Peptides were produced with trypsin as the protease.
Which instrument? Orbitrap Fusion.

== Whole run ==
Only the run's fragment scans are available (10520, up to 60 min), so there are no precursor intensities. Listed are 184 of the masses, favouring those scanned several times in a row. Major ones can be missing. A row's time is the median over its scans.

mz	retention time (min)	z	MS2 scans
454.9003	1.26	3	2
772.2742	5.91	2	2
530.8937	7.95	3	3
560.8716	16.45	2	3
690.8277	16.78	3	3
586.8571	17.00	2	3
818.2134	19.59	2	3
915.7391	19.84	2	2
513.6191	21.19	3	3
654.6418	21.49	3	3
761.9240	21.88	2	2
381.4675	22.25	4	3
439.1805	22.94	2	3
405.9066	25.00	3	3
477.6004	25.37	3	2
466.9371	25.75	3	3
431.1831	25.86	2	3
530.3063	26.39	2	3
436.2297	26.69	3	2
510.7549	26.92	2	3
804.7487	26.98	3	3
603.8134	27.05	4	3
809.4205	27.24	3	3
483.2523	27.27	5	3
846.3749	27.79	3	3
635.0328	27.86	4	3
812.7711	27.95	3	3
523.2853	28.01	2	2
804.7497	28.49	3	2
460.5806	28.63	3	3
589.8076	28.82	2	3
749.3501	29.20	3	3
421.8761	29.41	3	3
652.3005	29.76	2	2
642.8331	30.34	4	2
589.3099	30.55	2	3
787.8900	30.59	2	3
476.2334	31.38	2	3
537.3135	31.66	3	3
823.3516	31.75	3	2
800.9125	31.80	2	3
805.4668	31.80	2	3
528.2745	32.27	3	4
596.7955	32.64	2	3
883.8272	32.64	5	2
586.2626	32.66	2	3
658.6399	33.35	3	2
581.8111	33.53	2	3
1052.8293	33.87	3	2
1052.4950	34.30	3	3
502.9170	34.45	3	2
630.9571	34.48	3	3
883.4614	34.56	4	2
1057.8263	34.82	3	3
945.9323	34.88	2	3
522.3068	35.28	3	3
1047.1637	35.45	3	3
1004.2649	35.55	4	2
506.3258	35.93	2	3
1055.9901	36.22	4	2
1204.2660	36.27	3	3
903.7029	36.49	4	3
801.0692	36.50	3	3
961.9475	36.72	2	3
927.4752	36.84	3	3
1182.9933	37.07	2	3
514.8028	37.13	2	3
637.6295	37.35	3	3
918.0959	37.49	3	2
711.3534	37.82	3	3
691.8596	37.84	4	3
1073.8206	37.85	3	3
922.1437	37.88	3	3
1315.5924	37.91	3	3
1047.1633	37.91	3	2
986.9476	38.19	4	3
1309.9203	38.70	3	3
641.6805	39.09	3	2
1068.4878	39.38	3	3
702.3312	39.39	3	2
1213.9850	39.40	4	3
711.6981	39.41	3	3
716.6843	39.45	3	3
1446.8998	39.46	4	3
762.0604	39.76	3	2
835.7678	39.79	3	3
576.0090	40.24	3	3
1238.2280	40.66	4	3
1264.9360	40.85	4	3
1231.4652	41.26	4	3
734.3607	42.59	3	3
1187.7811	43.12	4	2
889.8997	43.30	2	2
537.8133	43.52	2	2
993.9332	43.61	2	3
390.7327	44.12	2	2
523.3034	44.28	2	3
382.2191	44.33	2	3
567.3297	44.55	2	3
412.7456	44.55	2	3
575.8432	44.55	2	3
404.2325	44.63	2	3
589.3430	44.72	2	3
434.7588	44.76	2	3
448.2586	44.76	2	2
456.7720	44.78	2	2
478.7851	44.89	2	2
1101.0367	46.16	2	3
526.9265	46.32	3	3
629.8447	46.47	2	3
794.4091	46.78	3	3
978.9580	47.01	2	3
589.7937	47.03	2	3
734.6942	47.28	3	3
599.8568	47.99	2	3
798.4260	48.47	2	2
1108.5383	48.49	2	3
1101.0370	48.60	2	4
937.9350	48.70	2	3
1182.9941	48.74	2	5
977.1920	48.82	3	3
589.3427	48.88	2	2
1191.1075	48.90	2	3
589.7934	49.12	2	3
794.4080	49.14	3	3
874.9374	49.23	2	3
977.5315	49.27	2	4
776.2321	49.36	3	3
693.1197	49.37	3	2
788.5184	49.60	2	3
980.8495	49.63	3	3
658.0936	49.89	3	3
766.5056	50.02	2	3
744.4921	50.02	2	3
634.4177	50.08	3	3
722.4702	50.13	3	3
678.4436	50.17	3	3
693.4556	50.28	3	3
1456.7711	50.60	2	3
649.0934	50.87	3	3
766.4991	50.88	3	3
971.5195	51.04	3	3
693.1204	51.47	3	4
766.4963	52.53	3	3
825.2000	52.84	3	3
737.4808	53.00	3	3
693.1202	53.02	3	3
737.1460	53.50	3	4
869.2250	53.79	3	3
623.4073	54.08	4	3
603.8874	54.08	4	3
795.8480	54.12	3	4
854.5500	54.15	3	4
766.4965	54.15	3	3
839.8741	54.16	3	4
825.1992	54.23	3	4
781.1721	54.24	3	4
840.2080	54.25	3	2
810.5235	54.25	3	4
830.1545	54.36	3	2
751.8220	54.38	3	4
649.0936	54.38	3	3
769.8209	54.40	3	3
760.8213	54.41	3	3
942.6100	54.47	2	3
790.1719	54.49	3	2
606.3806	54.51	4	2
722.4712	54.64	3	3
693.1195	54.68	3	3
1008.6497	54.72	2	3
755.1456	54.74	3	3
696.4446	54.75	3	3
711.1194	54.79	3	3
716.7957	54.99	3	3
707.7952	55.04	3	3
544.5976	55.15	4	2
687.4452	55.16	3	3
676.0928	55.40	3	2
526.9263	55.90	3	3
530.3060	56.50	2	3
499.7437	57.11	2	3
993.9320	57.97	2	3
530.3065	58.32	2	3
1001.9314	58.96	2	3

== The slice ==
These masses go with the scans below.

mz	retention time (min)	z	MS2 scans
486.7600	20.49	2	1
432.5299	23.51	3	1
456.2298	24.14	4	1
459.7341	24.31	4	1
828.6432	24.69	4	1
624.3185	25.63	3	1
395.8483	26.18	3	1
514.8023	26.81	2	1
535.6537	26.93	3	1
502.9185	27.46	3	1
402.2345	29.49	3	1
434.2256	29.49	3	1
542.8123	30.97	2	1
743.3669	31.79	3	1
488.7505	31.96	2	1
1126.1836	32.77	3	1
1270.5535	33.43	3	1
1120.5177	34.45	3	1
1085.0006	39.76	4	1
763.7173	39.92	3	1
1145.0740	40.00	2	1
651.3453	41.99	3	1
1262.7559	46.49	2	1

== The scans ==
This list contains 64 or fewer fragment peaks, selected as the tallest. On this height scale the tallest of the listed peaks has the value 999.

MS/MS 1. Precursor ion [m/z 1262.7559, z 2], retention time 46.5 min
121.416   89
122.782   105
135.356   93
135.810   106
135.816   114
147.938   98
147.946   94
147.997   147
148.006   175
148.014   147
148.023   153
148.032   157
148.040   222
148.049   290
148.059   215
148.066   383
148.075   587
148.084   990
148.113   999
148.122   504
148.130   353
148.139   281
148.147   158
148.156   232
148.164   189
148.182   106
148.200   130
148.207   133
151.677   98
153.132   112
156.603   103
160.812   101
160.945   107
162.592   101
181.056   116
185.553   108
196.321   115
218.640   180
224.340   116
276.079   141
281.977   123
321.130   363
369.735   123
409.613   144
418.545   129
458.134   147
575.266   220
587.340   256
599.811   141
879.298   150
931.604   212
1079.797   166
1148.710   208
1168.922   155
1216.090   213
Peptide matches: unassigned

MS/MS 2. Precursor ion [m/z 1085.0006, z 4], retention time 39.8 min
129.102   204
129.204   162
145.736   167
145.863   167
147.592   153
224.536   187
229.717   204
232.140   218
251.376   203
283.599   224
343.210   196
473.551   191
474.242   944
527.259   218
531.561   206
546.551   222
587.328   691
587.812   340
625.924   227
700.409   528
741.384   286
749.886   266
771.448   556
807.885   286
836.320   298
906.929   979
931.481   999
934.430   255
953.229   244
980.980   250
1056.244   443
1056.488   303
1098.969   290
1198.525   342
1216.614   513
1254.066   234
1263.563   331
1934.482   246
Peptide matches:
1. KIDIDQYNEDNFKEDEAEQSIPTGPDEGEVC[Carbamidomethyl]ALLNQGR (90%)
Peak annotations:
  232.140 y2 +GR
  474.242 y4 +NQ
  587.328 y5 +L
  700.409 y6 +L
  771.448 y7 +A
  931.481 y8 +C[Carbamidomethyl]
  1216.614 y11 +GEV
  807.885 y15++
  906.929 y17++ +PT
  934.430 b15++
  1098.969 b18++ +EAE
  1254.066 b21-H2O++

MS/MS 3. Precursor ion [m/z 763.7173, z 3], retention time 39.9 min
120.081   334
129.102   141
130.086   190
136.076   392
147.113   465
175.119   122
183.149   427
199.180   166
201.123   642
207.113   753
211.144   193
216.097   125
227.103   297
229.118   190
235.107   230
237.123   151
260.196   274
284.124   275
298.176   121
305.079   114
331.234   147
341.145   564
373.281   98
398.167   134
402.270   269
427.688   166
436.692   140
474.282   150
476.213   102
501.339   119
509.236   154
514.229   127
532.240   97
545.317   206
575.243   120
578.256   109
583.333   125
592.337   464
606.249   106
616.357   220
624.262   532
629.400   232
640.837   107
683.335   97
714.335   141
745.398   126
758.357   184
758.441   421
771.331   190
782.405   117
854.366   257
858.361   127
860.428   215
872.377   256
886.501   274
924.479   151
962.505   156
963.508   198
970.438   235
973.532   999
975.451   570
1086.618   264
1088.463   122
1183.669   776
Peptide matches:
1. AYPENPADFTPLSQEQVAAIK (99%)
Peak annotations:
  147.113 y1 +K
  260.196 y2 +I
  331.234 y3 +A
  402.270 y4 +A
  501.339 y5 +V
  629.400 y6 +Q
  758.441 y7 +E
  886.501 y8 +Q
  973.532 y9 +S
  1086.618 y10 +L
  1183.669 y11 +P
  592.337 y11++
  235.107 b2 +AY
  575.243 b5 +PEN
  858.361 b8 +PAD
  129.102 y1-H2O
  130.086 y1-NH3
  583.333 y11-H2O++
  1088.463 b10-H2O
  207.113 a2
  183.149 int. PL-CO
  201.123 int. LS
  211.144 int. PL
  216.097 int. SQ
  227.103 int. PE
  284.124 int. PAD
  298.176 int. PLS
  341.145 int. PEN
  398.167 int. NPAD
  509.236 int. PENPA
  532.240 int. PADFT
  624.262 int. PENPAD
  683.335 int. PLSQEQ
  120.081 immonium F
  136.076 immonium Y

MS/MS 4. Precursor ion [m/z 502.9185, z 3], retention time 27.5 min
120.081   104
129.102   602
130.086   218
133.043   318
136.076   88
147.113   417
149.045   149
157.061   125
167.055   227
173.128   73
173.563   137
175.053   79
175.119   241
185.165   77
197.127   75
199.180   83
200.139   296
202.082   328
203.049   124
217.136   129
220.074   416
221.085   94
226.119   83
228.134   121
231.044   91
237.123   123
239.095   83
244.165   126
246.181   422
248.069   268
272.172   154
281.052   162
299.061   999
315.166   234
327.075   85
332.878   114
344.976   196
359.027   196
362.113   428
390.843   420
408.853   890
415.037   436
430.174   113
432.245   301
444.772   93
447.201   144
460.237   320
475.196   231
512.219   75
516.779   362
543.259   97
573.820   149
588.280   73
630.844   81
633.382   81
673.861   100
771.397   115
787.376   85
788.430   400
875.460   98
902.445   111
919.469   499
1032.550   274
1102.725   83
Peptide matches:
1. C[Carbamidomethyl]SNILMNNKGEVK (99%)
Peak annotations:
  147.113 y1 +K
  246.181 y2 +V
  432.245 y4 +GE
  788.430 y7 +NNK
  919.469 y8 +M
  460.237 y8++
  1032.550 y9 +L
  516.779 y9++
  673.861 y12++ +SNI
  248.069 b2 +C[Carbamidomethyl]S
  362.113 b3 +N
  475.196 b4 +I
  588.280 b5 +L
  129.102 y1-H2O
  130.086 y1-NH3
  771.397 y7-NH3
  902.445 y8-NH3
  133.043 a1
  220.074 a2
  447.201 a4
  315.166 int. SNI

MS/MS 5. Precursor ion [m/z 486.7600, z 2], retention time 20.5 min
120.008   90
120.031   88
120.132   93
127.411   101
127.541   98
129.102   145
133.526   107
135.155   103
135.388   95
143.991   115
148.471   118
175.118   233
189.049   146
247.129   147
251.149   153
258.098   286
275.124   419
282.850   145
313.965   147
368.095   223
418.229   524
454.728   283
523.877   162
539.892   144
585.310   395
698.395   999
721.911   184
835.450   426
Peptide matches:
1. HHLTTHAR (95%)
Peak annotations:
  175.118 y1 +R
  585.310 y5
  698.395 y6 +L
  835.450 y7 +H
  418.229 y7++
  275.124 b2 +HH
  247.129 a2
  251.149 int. HL

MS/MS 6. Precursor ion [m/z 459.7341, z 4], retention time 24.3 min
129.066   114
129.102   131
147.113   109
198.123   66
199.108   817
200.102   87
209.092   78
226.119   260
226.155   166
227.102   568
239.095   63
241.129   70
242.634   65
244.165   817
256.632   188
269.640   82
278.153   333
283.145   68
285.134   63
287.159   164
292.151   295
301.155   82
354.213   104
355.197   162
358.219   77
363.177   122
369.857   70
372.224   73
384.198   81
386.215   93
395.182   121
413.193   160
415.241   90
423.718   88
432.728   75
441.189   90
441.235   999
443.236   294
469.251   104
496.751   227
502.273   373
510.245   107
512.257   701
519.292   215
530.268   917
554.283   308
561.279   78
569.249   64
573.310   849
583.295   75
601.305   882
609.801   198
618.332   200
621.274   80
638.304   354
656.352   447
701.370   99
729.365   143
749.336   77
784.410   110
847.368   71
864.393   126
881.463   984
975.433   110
Peptide matches:
1. SR[Methyl]GAGSAQPEPQHFQPK (85%)
Peak annotations:
  147.113 y1 +K
  244.165 y2 +P
  372.224 y3 +Q
  519.292 y4 +F
  656.352 y5 +H
  784.410 y6 +Q
  881.463 y7 +P
  441.235 y7++
  554.283 y9++ +PE
  369.857 y9+++
  386.215 b4
  443.236 b5 +G
  530.268 b6 +S
  601.305 b7 +A
  301.155 b7++
  729.365 b8 +Q
  129.102 y1-H2O
  226.155 y2-H2O
  354.213 y3-H2O
  355.197 y3-NH3
  384.198 y6-NH3++
  496.751 y8-H2O++
  609.801 y10-NH3++
  241.129 b2-NH3
  512.257 b6-H2O
  256.632 b6-H2O++
  583.295 b7-H2O
  292.151 b7-H2O++
  358.219 a4
  415.241 a5
  502.273 a6
  573.310 a7
  701.370 a8
  129.066 int. GA
  198.123 int. QP-CO
  199.108 int. PE-CO
  200.102 int. AQ
  209.092 int. PE-H2O
  226.119 int. QP
  227.102 int. PE
  285.134 int. HF
  363.177 int. PQH
  413.193 int. QHF
  510.245 int. PQHF
  638.304 int. PQHFQ

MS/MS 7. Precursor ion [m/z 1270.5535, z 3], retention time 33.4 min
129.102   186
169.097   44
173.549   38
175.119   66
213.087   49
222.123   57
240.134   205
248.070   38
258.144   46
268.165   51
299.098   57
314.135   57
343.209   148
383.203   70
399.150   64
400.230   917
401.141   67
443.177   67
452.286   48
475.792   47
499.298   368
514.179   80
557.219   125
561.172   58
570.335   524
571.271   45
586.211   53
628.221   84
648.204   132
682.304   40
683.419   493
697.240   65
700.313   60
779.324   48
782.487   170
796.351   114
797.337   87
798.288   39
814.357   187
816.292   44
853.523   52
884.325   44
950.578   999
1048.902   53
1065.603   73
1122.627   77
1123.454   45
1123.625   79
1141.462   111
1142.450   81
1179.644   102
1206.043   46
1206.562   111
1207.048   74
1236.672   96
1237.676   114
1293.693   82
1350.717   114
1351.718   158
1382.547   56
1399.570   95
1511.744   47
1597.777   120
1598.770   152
Peptide matches:
1. EKPTDENPDDGSNPDGEDNSVSC[Carbamidomethyl]GGGGD[Carbamidomethyl]PAVLAVGPAR (45%)
2. EKPTDENPDDGSNPDGE[Carbamidomethyl]DNSVSC[Carbamidomethyl]GGGGDPAVLAVGPAR (10%)
3. EKPTDENPDDGSNPD[Carbamidomethyl]GEDNSVSC[Carbamidomethyl]GGGGDPAVLAVGPAR (5%)
4. EKPTDENPDDGSNPDGED[Carbamidomethyl]NSVSC[Carbamidomethyl]GGGGDPAVLAVGPAR (5%)
Peak annotations, assuming the first:
  175.119 y1 +R
  343.209 y3 +PA
  400.230 y4 +G
  499.298 y5 +V
  570.335 y6 +A
  683.419 y7 +L
  782.487 y8 +V
  853.523 y9 +A
  950.578 y10 +P
  475.792 y10++
  1122.627 y11 +D[Carbamidomethyl]
  1179.644 y12 +G
  1236.672 y13 +G
  1293.693 y14 +G
  1350.717 y15 +G
  1597.777 y17 +SC[Carbamidomethyl]
  1206.043 y25++
  258.144 b2 +EK
  571.271 b5 +PTD
  700.313 b6 +E
  814.357 b7 +N
  1141.462 b10 +PDD
  1399.570 b13 +GSN
  383.203 y4-NH3
  240.134 b2-H2O
  169.097 b3-H2O++
  682.304 b6-H2O
  796.351 b7-H2O
  797.337 b7-NH3
  1123.454 b10-H2O
  1048.902 b20-NH3++
  213.087 int. PD
  248.070 int. SC[Carbamidomethyl]
  268.165 int. PAV
  314.135 int. PTD
  399.150 int. PDGE
  443.177 int. PTDE
  452.286 int. PAVLA
  514.179 int. PDGED
  557.219 int. PTDEN
  586.211 int. PDDGSN
  628.221 int. PDGEDN
  1123.625 y11 iso1
  1237.676 y13 iso1
  1351.718 y15 iso1
  1598.770 y17 iso1

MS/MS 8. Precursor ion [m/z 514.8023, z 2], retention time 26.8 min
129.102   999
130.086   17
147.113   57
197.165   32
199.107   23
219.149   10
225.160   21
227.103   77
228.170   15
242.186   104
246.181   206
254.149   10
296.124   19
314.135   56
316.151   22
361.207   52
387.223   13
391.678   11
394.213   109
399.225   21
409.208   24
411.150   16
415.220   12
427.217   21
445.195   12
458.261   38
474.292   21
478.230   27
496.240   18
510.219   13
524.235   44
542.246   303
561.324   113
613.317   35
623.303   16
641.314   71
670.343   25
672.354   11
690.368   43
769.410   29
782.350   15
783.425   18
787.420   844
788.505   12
Peptide matches:
1. LKPESIDVK (99%)
Peak annotations:
  147.113 y1 +K
  246.181 y2 +V
  361.207 y3 +D
  474.292 y4 +I
  561.324 y5 +S
  690.368 y6 +E
  787.420 y7 +P
  394.213 y7++
  458.261 y8++ +K
  242.186 b2 +LK
  783.425 b7
  129.102 y1-H2O
  130.086 y1-NH3
  228.170 y2-H2O
  672.354 y6-H2O
  769.410 y7-H2O
  225.160 b2-NH3
  199.107 int. PE-CO
  227.103 int. PE
  296.124 int. PES-H2O
  314.135 int. PES
  316.151 int. SID
  415.220 int. SIDV
  427.217 int. PESI
  445.195 int. ESID
  542.246 int. PESID
  641.314 int. PESIDV

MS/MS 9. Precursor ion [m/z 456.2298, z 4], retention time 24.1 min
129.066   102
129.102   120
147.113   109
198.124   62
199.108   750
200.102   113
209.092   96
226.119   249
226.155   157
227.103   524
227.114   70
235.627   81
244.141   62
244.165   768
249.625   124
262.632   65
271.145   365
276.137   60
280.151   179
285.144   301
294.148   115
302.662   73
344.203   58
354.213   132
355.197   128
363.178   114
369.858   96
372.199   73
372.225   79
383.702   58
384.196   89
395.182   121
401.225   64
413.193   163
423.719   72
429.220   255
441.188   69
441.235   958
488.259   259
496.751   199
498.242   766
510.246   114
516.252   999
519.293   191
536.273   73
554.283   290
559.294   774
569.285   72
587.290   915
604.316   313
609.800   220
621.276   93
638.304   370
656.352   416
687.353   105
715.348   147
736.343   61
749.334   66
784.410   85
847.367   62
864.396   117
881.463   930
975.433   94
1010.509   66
Compared with scan 6, the neutral mass is about 14.02 Da lighter. The peaks in common include that scan's y3, y4, y5, y6, y7, y7++, y9++ and y9+++. Shifted by that mass, divided by the ion's charge: that scan's b4 to 372.199, b5 to 429.220, b6 to 516.252, b7 to 587.290, b7++ to 294.148.
Peptide matches:
1. SRGAGSAQPEPQHFQPK (99%)
Peak annotations:
  147.113 y1 +K
  244.165 y2 +P
  372.225 y3 +Q
  519.293 y4 +F
  656.352 y5 +H
  784.410 y6 +Q
  881.463 y7 +P
  441.235 y7++
  1010.509 y8 +E
  554.283 y9++ +P
  369.858 y9+++
  244.141 b2 +SR
  372.199 b4 +GA
  429.220 b5 +G
  516.252 b6 +S
  587.290 b7 +A
  294.148 b7++
  715.348 b8 +Q
  129.102 y1-H2O
  226.155 y2-H2O
  354.213 y3-H2O
  355.197 y3-NH3
  384.196 y6-NH3++
  496.751 y8-H2O++
  609.800 y10-NH3++
  227.114 b2-NH3
  498.242 b6-H2O
  249.625 b6-H2O++
  285.144 b7-H2O++
  344.203 a4
  401.225 a5
  488.259 a6
  559.294 a7
  687.353 a8
  129.066 int. GA
  198.124 int. QP-CO
  199.108 int. PE-CO
  200.102 int. AQ
  209.092 int. PE-H2O
  226.119 int. QP
  227.103 int. PE
  276.137 int. FQ
  363.178 int. PQH
  413.193 int. QHF
  510.246 int. PQHF
  638.304 int. PQHFQ
  736.343 int. PEPQHF

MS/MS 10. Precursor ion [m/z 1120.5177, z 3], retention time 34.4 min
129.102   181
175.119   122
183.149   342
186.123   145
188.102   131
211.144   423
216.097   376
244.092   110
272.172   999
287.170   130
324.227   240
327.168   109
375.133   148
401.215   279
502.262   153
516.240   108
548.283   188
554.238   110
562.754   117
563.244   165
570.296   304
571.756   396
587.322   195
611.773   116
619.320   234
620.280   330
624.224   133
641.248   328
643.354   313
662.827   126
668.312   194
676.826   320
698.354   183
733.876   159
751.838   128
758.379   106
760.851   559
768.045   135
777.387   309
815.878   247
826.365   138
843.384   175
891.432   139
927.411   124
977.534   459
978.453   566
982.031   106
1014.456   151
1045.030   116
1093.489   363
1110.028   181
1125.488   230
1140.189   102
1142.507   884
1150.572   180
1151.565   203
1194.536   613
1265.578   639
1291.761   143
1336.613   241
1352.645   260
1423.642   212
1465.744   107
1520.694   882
Peptide matches:
1. NTTGKPEDGNQPLIMDQPSAATDSNGTAFEPR (99%)
Peak annotations:
  175.119 y1 +R
  272.172 y2 +P
  401.215 y3 +E
  548.283 y4 +F
  619.320 y5 +A
  777.387 y7 +GT
  891.432 y8 +N
  1093.489 y10 +DS
  1194.536 y11 +T
  1265.578 y12 +A
  1336.613 y13 +A
  1423.642 y14 +S
  1520.694 y15 +P
  760.851 y15++
  216.097 b2 +NT
  502.262 b5 +TGK
  843.384 b8 +PED
  1014.456 b10 +GN
  1142.507 b11 +Q
  571.756 b11++
  620.280 b12++ +P
  1352.645 b13 +L
  676.826 b13++
  815.878 y16-H2O++
  826.365 b8-NH3
  1125.488 b11-NH3
  562.754 b11-H2O++
  563.244 b11-NH3++
  611.773 b12-NH3++
  668.312 b13-NH3++
  188.102 a2
  183.149 int. PL-CO
  186.123 int. GK
  211.144 int. PL
  244.092 int. DQ
  287.170 int. TGK
  324.227 int. PLI
  327.168 int. PSAA
  375.133 int. MDQ
  570.296 int. PLIMD
  641.248 int. PEDGNQ
  698.354 int. PLIMDQ

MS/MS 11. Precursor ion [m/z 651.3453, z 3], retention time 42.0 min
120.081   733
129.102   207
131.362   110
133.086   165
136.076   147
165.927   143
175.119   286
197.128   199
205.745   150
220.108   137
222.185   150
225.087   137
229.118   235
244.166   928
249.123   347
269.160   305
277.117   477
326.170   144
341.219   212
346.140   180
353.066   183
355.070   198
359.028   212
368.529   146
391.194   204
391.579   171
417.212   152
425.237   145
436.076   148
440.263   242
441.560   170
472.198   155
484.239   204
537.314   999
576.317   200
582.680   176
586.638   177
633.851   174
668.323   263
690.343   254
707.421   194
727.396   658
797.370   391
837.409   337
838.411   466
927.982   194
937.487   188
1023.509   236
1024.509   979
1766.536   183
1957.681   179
Peptide matches: not identified

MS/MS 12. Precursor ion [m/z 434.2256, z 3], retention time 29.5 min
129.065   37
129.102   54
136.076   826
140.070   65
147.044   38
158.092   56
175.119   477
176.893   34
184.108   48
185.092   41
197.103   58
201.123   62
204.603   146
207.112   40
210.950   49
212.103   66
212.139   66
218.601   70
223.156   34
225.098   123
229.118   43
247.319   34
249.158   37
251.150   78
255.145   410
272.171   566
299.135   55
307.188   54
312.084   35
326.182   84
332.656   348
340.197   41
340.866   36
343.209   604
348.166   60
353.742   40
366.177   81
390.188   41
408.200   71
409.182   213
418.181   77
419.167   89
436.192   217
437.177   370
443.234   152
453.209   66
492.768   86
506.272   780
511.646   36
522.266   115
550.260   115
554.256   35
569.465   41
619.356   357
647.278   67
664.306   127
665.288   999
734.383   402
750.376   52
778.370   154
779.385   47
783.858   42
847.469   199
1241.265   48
Peptide matches:
1. QTSHLDLYAPR (99%)
Peak annotations:
  175.119 y1 +R
  272.171 y2 +P
  343.209 y3 +A
  506.272 y4 +Y
  619.356 y5 +L
  734.383 y6 +D
  847.469 y7 +L
  492.768 y8++ +H
  158.092 y1-NH3
  255.145 y2-NH3
  326.182 y3-NH3
  212.103 b2-H2O
  299.135 b3-H2O
  436.192 b4-H2O
  437.177 b4-NH3
  218.601 b4-H2O++
  550.260 b5-NH3
  664.306 b6-H2O
  665.288 b6-NH3
  332.656 b6-H2O++
  778.370 b7-NH3
  197.103 int. SH-CO
  201.123 int. LD-CO
  223.156 int. HL-CO
  225.098 int. SH
  229.118 int. LD
  251.150 int. HL
  366.177 int. HLD
  453.209 int. SHLD
  136.076 immonium Y

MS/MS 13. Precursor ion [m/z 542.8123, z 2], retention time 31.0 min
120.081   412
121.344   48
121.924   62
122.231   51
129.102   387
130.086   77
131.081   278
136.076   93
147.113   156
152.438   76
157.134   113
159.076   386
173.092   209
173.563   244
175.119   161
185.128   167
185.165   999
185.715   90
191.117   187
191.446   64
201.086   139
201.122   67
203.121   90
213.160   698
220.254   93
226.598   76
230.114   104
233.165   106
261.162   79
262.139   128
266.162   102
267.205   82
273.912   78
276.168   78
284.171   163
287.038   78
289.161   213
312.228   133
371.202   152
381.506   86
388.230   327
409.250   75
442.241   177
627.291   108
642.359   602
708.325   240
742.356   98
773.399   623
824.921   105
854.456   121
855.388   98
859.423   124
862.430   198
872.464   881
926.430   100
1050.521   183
Peptide matches:
1. LVVMSLASHK (99%)
Peak annotations:
  147.113 y1 +K
  284.171 y2 +H
  371.202 y3 +S
  442.241 y4 +A
  642.359 y6 +SL
  773.399 y7 +M
  872.464 y8 +V
  213.160 b2 +LV
  312.228 b3 +V
  129.102 y1-H2O
  130.086 y1-NH3
  266.162 y2-H2O
  854.456 y8-H2O
  185.165 a2
  131.081 int. AS-CO
  157.134 int. LA-CO
  159.076 int. AS
  185.128 int. LA
  201.122 int. SL

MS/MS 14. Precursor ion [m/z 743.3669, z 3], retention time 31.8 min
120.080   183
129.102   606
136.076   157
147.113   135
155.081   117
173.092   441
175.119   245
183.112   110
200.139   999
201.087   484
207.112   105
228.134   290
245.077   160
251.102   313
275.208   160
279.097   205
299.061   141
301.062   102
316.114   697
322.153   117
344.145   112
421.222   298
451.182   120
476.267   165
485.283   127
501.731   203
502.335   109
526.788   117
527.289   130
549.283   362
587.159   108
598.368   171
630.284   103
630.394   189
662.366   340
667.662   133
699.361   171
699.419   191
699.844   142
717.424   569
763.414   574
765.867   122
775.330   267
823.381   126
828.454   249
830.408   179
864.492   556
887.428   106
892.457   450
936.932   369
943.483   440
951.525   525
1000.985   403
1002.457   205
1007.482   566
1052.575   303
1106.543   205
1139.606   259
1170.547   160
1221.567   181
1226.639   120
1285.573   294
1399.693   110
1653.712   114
Peptide matches:
1. NIKLDDMGDSSTSFSQNLKK (99%)
Peak annotations:
  147.113 y1 +K
  275.208 y2 +K
  502.335 y4 +NL
  630.394 y5 +Q
  717.424 y6 +S
  864.492 y7 +F
  951.525 y8 +S
  476.267 y8++
  1052.575 y9 +T
  526.788 y9++
  1139.606 y10 +S
  1226.639 y11 +S
  699.844 y13++ +GD
  936.932 y17++
  1000.985 y18++ +K
  667.662 y18+++
  228.134 b2 +NI
  699.361 b6
  830.408 b7 +M
  887.428 b8 +G
  1002.457 b9 +D
  501.731 b9++
  129.102 y1-H2O
  699.419 y6-H2O
  630.284 b12-H2O++
  200.139 a2
  344.145 int. LDD
  120.080 immonium F
  527.289 y9++ iso1
Likely co-fragmented peptide: AEDYDETLQVM[Oxidation]R (2+, m/z 743.33): y1 175.119, b2 201.087, b3 316.114, y2 322.153, y3 421.222, y4 549.283, y5 662.366, y6 763.414, y7 892.457, y8 1007.482, y9 1170.547, y10 1285.573

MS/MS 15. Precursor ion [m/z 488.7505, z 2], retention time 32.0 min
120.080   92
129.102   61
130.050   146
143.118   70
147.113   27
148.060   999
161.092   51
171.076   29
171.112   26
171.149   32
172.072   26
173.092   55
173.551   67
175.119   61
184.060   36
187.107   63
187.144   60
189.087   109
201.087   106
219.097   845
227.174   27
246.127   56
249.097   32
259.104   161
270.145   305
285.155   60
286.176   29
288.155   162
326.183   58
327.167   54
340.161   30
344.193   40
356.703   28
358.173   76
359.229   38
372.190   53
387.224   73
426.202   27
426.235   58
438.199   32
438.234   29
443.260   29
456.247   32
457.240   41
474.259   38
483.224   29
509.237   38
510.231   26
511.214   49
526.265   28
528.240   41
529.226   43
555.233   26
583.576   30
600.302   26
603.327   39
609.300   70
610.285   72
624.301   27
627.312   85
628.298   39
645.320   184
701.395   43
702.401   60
Peptide matches:
1. TSVVSNGIAE (99%)
Peak annotations:
  148.060 y1 +E
  219.097 y2 +A
  189.087 b2 +TS
  288.155 b3 +V
  387.224 b4 +V
  474.259 b5 +S
  645.320 b7 +NG
  130.050 y1-H2O
  201.087 y2-H2O
  171.076 b2-H2O
  270.145 b3-H2O
  456.247 b5-H2O
  627.312 b7-H2O
  628.298 b7-NH3
  161.092 a2
  359.229 a4
  143.118 int. GI-CO
  171.112 int. GI
  172.072 int. NG
  187.107 int. SV
  259.104 int. SNG
  285.155 int. NGI
  286.176 int. SVV
  358.173 int. VSNG
  372.190 int. SNGI

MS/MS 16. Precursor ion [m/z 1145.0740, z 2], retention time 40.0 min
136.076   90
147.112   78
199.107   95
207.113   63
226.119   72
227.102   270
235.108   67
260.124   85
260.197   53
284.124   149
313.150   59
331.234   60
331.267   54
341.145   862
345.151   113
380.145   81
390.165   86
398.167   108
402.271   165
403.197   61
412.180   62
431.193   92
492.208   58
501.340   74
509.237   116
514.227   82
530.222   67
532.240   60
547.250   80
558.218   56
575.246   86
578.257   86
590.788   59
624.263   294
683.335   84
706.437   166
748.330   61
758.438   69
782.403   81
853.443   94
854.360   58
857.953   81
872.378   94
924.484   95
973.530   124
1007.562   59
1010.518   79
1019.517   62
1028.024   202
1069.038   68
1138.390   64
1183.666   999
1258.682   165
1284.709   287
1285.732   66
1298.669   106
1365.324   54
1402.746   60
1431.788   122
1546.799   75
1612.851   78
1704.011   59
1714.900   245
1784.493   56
The same neutral mass as scan 3, at another charge and at about the same time. The peaks in common include that scan's y1, y2, y3, y4, y5, y7, y9 and y11.
Peptide matches:
1. AYPENPADFTPLSQEQVAAIK (99%)
Peak annotations:
  147.112 y1 +K
  260.197 y2 +I
  331.234 y3 +A
  402.271 y4 +A
  501.340 y5 +V
  758.438 y7 +EQ
  973.530 y9 +SQ
  1183.666 y11 +PL
  1284.709 y12 +T
  1431.788 y13 +F
  1546.799 y14 +D
  1714.900 y16 +PA
  857.953 y16++
  1028.024 y19++ +PEN
  235.108 b2 +AY
  575.246 b5 +PEN
  1019.517 y19-NH3++
  558.218 b5-NH3
  207.113 a2
  547.250 a5
  284.124 int. PAD
  341.145 int. PEN
  390.165 int. YPE
  398.167 int. NPAD
  412.180 int. ENPA
  431.193 int. PADF
  509.237 int. PENPA
  532.240 int. PADFT
  624.263 int. PENPAD
  683.335 int. PLSQEQ
  136.076 immonium Y

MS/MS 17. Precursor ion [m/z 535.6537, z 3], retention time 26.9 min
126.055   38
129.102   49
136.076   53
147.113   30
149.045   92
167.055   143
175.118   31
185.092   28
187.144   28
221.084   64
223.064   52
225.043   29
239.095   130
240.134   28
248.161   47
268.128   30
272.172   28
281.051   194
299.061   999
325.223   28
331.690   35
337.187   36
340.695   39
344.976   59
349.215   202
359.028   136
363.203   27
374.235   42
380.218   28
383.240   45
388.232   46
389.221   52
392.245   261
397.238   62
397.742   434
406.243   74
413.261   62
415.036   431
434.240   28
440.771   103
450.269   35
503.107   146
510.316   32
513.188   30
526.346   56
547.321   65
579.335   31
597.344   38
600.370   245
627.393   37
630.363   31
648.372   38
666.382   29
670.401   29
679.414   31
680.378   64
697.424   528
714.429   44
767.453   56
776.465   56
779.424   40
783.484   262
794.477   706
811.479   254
Peptide matches:
1. RKQPSTLPPPAALTK (99%)
Peak annotations:
  147.113 y1 +K
  248.161 y2 +T
  600.370 y6
  697.424 y7 +P
  349.215 y7++
  794.477 y8 +P
  397.742 y8++
  413.261 b3 +RKQ
  510.316 b4 +P
  597.344 b5 +S
  811.479 b7 +TL
  406.243 b7++
  129.102 y1-H2O
  776.465 y8-H2O
  579.335 b5-H2O
  680.378 b6-H2O
  340.695 b6-H2O++
  397.238 b7-H2O++
  670.401 b13-H2O++
  783.484 a7
  185.092 int. PS
  240.134 int. PAA
  337.187 int. PPAA
  363.203 int. PPPA
  434.240 int. PPPAA
  450.269 int. PPAAL
  547.321 int. PPPAAL

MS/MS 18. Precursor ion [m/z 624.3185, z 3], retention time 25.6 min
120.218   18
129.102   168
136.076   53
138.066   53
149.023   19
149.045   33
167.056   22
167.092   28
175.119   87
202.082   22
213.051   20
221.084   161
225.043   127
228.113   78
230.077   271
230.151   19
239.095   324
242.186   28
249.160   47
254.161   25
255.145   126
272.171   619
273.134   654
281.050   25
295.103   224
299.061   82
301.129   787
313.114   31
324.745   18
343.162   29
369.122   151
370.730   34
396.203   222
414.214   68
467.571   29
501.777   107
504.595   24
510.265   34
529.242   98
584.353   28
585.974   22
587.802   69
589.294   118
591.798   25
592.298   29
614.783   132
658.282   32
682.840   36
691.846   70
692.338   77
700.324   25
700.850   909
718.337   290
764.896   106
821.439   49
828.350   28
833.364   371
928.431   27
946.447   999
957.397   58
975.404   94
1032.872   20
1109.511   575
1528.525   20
Peptide matches:
1. DNLKPEGDFDRPSRPK (90%)
Peak annotations:
  584.353 y5
  370.730 y6++ +R
  501.777 y8++ +FD
  587.802 y10++ +GD
  700.850 y12++ +PE
  764.896 y13++ +K
  510.265 y13+++
  821.439 y14++ +L
  585.974 y15+++ +N
  230.077 b2 +DN
  343.162 b3 +L
  129.102 y1-H2O
  691.846 y12-H2O++
  692.338 y12-NH3++
  213.051 b2-NH3
  202.082 a2
Likely co-fragmented peptide: HYLDESTEPR (2+, m/z 623.79): y1 175.119, y2 272.171, b2 301.129, b3 414.214, b4 529.242, y5 589.294, b5 658.282, y6 718.337, y7 833.364, y8 946.447, b8 975.404, y9 1109.511

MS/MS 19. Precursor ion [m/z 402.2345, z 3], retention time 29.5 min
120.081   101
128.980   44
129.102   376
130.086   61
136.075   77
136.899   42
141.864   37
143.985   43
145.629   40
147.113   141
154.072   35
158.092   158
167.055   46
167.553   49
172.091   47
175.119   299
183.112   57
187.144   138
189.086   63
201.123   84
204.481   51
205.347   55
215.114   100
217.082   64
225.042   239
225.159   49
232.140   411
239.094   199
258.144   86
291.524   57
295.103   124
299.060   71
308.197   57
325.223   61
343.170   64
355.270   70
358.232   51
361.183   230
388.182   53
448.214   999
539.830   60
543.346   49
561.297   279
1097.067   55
Peptide matches:
1. LKLSTTLSEGR (98%)
Peak annotations:
  175.119 y1 +R
  232.140 y2 +G
  361.183 y3 +E
  448.214 y4 +S
  561.297 y5 +L
  355.270 b3 +LKL
  543.346 b5 +ST
  158.092 y1-NH3
  215.114 y2-NH3
  343.170 y3-H2O
  172.091 y3-H2O++
  225.159 b2-NH3
  183.112 int. LS-H2O
  189.086 int. ST
  201.123 int. LS
  217.082 int. SE

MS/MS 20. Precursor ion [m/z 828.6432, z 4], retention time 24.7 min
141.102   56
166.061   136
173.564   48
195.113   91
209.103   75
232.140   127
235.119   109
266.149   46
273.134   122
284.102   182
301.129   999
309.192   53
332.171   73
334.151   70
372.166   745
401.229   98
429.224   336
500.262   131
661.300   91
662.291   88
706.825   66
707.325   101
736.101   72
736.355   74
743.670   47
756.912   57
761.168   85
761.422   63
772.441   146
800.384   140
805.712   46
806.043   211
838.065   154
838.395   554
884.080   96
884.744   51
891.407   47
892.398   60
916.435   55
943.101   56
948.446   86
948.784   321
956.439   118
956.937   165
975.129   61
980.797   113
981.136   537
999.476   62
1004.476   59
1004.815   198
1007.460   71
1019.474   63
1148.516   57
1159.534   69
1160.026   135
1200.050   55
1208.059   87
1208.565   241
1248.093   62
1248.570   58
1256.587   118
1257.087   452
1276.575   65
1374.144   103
Peptide matches:
1. YHAPPPHPPPAHTPHQHHQQQMVSGGNNGR (90%)
Peak annotations:
  232.140 y2 +GR
  661.300 y7
  891.407 y9 +MV
  1019.474 y10 +Q
  706.825 y13++ +HQQ
  956.439 y17++
  1159.534 y21++
  1208.059 y22++ +P
  805.712 y22+++
  1256.587 y23++ +P
  838.065 y23+++
  948.446 y26+++ +PPH
  980.797 y27+++ +P
  1004.476 y28+++ +A
  301.129 b2 +YH
  372.166 b3 +A
  800.384 b7
  273.134 a2
  266.149 int. APP
  332.171 int. PPH
  429.224 int. PPPH
  500.262 int. PPPAH
  707.325 y13++ iso1
  956.937 y17++ iso1
  1004.815 y28+++ iso1
  1160.026 y21++ iso1
  1208.565 y22++ iso1

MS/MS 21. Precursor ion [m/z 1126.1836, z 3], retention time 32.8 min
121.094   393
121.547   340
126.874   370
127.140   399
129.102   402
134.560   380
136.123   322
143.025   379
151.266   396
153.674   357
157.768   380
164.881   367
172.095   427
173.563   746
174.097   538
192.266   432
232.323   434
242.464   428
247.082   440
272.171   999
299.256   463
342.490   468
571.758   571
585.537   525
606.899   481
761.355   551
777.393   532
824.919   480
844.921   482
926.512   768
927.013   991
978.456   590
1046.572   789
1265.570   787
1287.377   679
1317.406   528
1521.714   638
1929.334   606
Peptide matches:
1. NTTGKPEDGNQPLIM[Oxidation]DQPSAATDSNGTAFEPR selected as M+1 (55%)
Peak annotations:
  272.171 y2 +PR
  777.393 y7
  978.456 y9 +SN
  1265.570 y12 +ATD
  571.758 b11++
  1521.714 y29-NH3++

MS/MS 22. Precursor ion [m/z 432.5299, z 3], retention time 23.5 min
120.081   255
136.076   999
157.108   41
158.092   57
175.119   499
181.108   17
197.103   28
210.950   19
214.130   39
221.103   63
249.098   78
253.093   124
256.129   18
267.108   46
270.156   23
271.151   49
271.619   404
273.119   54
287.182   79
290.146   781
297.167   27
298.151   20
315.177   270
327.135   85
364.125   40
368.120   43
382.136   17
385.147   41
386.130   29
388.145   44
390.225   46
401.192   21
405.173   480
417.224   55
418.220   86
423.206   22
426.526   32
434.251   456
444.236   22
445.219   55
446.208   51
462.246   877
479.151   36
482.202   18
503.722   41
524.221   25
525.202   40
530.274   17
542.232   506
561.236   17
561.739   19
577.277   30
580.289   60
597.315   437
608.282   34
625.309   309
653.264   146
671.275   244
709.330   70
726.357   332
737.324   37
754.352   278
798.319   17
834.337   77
Peptide matches:
1. RGTFYEHDDR (99%)
Peak annotations:
  175.119 y1 +R
  290.146 y2 +D
  405.173 y3 +D
  542.232 y4 +H
  271.619 y4++
  671.275 y5 +E
  834.337 y6 +Y
  214.130 b2 +RG
  315.177 b3 +T
  158.092 b3++
  462.246 b4 +F
  625.309 b5 +Y
  754.352 b6 +E
  446.208 b7++ +H
  503.722 b8++ +D
  561.236 b9++ +D
  157.108 y1-H2O
  273.119 y2-NH3
  388.145 y3-NH3
  524.221 y4-H2O
  525.202 y4-NH3
  653.264 y5-H2O
  327.135 y5-H2O++
  482.202 y7-H2O++
  197.103 b2-NH3
  297.167 b3-H2O
  298.151 b3-NH3
  444.236 b4-H2O
  445.219 b4-NH3
  608.282 b5-NH3
  737.324 b6-NH3
  287.182 a3
  434.251 a4
  597.315 a5
  726.357 a6
  426.526 precursor-H2O+++
  249.098 int. EH-H2O
  253.093 int. HD
  267.108 int. EH
  364.125 int. EHD-H2O
  368.120 int. HDD
  382.136 int. EHD
  120.081 immonium F
  136.076 immonium Y
  561.739 b9++ iso1

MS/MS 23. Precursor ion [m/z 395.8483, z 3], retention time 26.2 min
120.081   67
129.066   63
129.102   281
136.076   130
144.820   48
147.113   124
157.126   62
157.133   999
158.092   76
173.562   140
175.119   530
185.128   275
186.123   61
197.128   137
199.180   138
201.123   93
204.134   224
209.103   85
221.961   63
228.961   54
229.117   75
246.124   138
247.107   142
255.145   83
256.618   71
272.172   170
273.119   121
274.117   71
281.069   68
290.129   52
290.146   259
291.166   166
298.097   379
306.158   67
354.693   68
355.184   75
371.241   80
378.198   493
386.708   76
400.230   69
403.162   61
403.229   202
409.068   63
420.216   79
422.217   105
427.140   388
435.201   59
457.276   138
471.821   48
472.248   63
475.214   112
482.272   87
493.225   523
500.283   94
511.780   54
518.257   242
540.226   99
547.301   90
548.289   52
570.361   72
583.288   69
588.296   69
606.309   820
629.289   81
Peptide matches:
1. C[Carbamidomethyl]HELQDIDR (99%)
Peak annotations:
  175.119 y1 +R
  290.146 y2 +D
  403.229 y3 +I
  518.257 y4 +D
  298.097 b2 +C[Carbamidomethyl]H
  427.140 b3 +E
  540.226 b4 +L
  158.092 y1-NH3
  273.119 y2-NH3
  629.289 y5-NH3

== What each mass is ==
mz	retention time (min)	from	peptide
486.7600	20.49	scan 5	HHLTTHAR
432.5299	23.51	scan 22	RGTFYEHDDR
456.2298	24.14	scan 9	SRGAGSAQPEPQHFQPK
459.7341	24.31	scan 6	SR[Methyl]GAGSAQPEPQHFQPK
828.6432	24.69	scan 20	YHAPPPHPPPAHTPHQHHQQQMVSGGNNGR
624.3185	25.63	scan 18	DNLKPEGDFDRPSRPK
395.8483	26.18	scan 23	C[Carbamidomethyl]HELQDIDR
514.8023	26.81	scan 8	LKPESIDVK
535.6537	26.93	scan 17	RKQPSTLPPPAALTK
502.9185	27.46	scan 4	C[Carbamidomethyl]SNILMNNKGEVK
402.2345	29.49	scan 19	LKLSTTLSEGR
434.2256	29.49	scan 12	QTSHLDLYAPR
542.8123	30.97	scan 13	LVVMSLASHK
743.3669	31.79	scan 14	NIKLDDMGDSSTSFSQNLKK
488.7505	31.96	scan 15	TSVVSNGIAE
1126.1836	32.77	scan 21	NTTGKPEDGNQPLIM[Oxidation]DQPSAATDSNGTAFEPR selected as M+1 (uncertain)
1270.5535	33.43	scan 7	EKPTDENPDDGSNPDGEDNSVSC[Carbamidomethyl]GGGGD[Carbamidomethyl]PAVLAVGPAR (only a guess)
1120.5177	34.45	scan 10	NTTGKPEDGNQPLIMDQPSAATDSNGTAFEPR
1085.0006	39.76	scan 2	KIDIDQYNEDNFKEDEAEQSIPTGPDEGEVC[Carbamidomethyl]ALLNQGR
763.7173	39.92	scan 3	AYPENPADFTPLSQEQVAAIK
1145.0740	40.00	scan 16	AYPENPADFTPLSQEQVAAIK
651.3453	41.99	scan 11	unassigned
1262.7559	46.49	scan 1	unassigned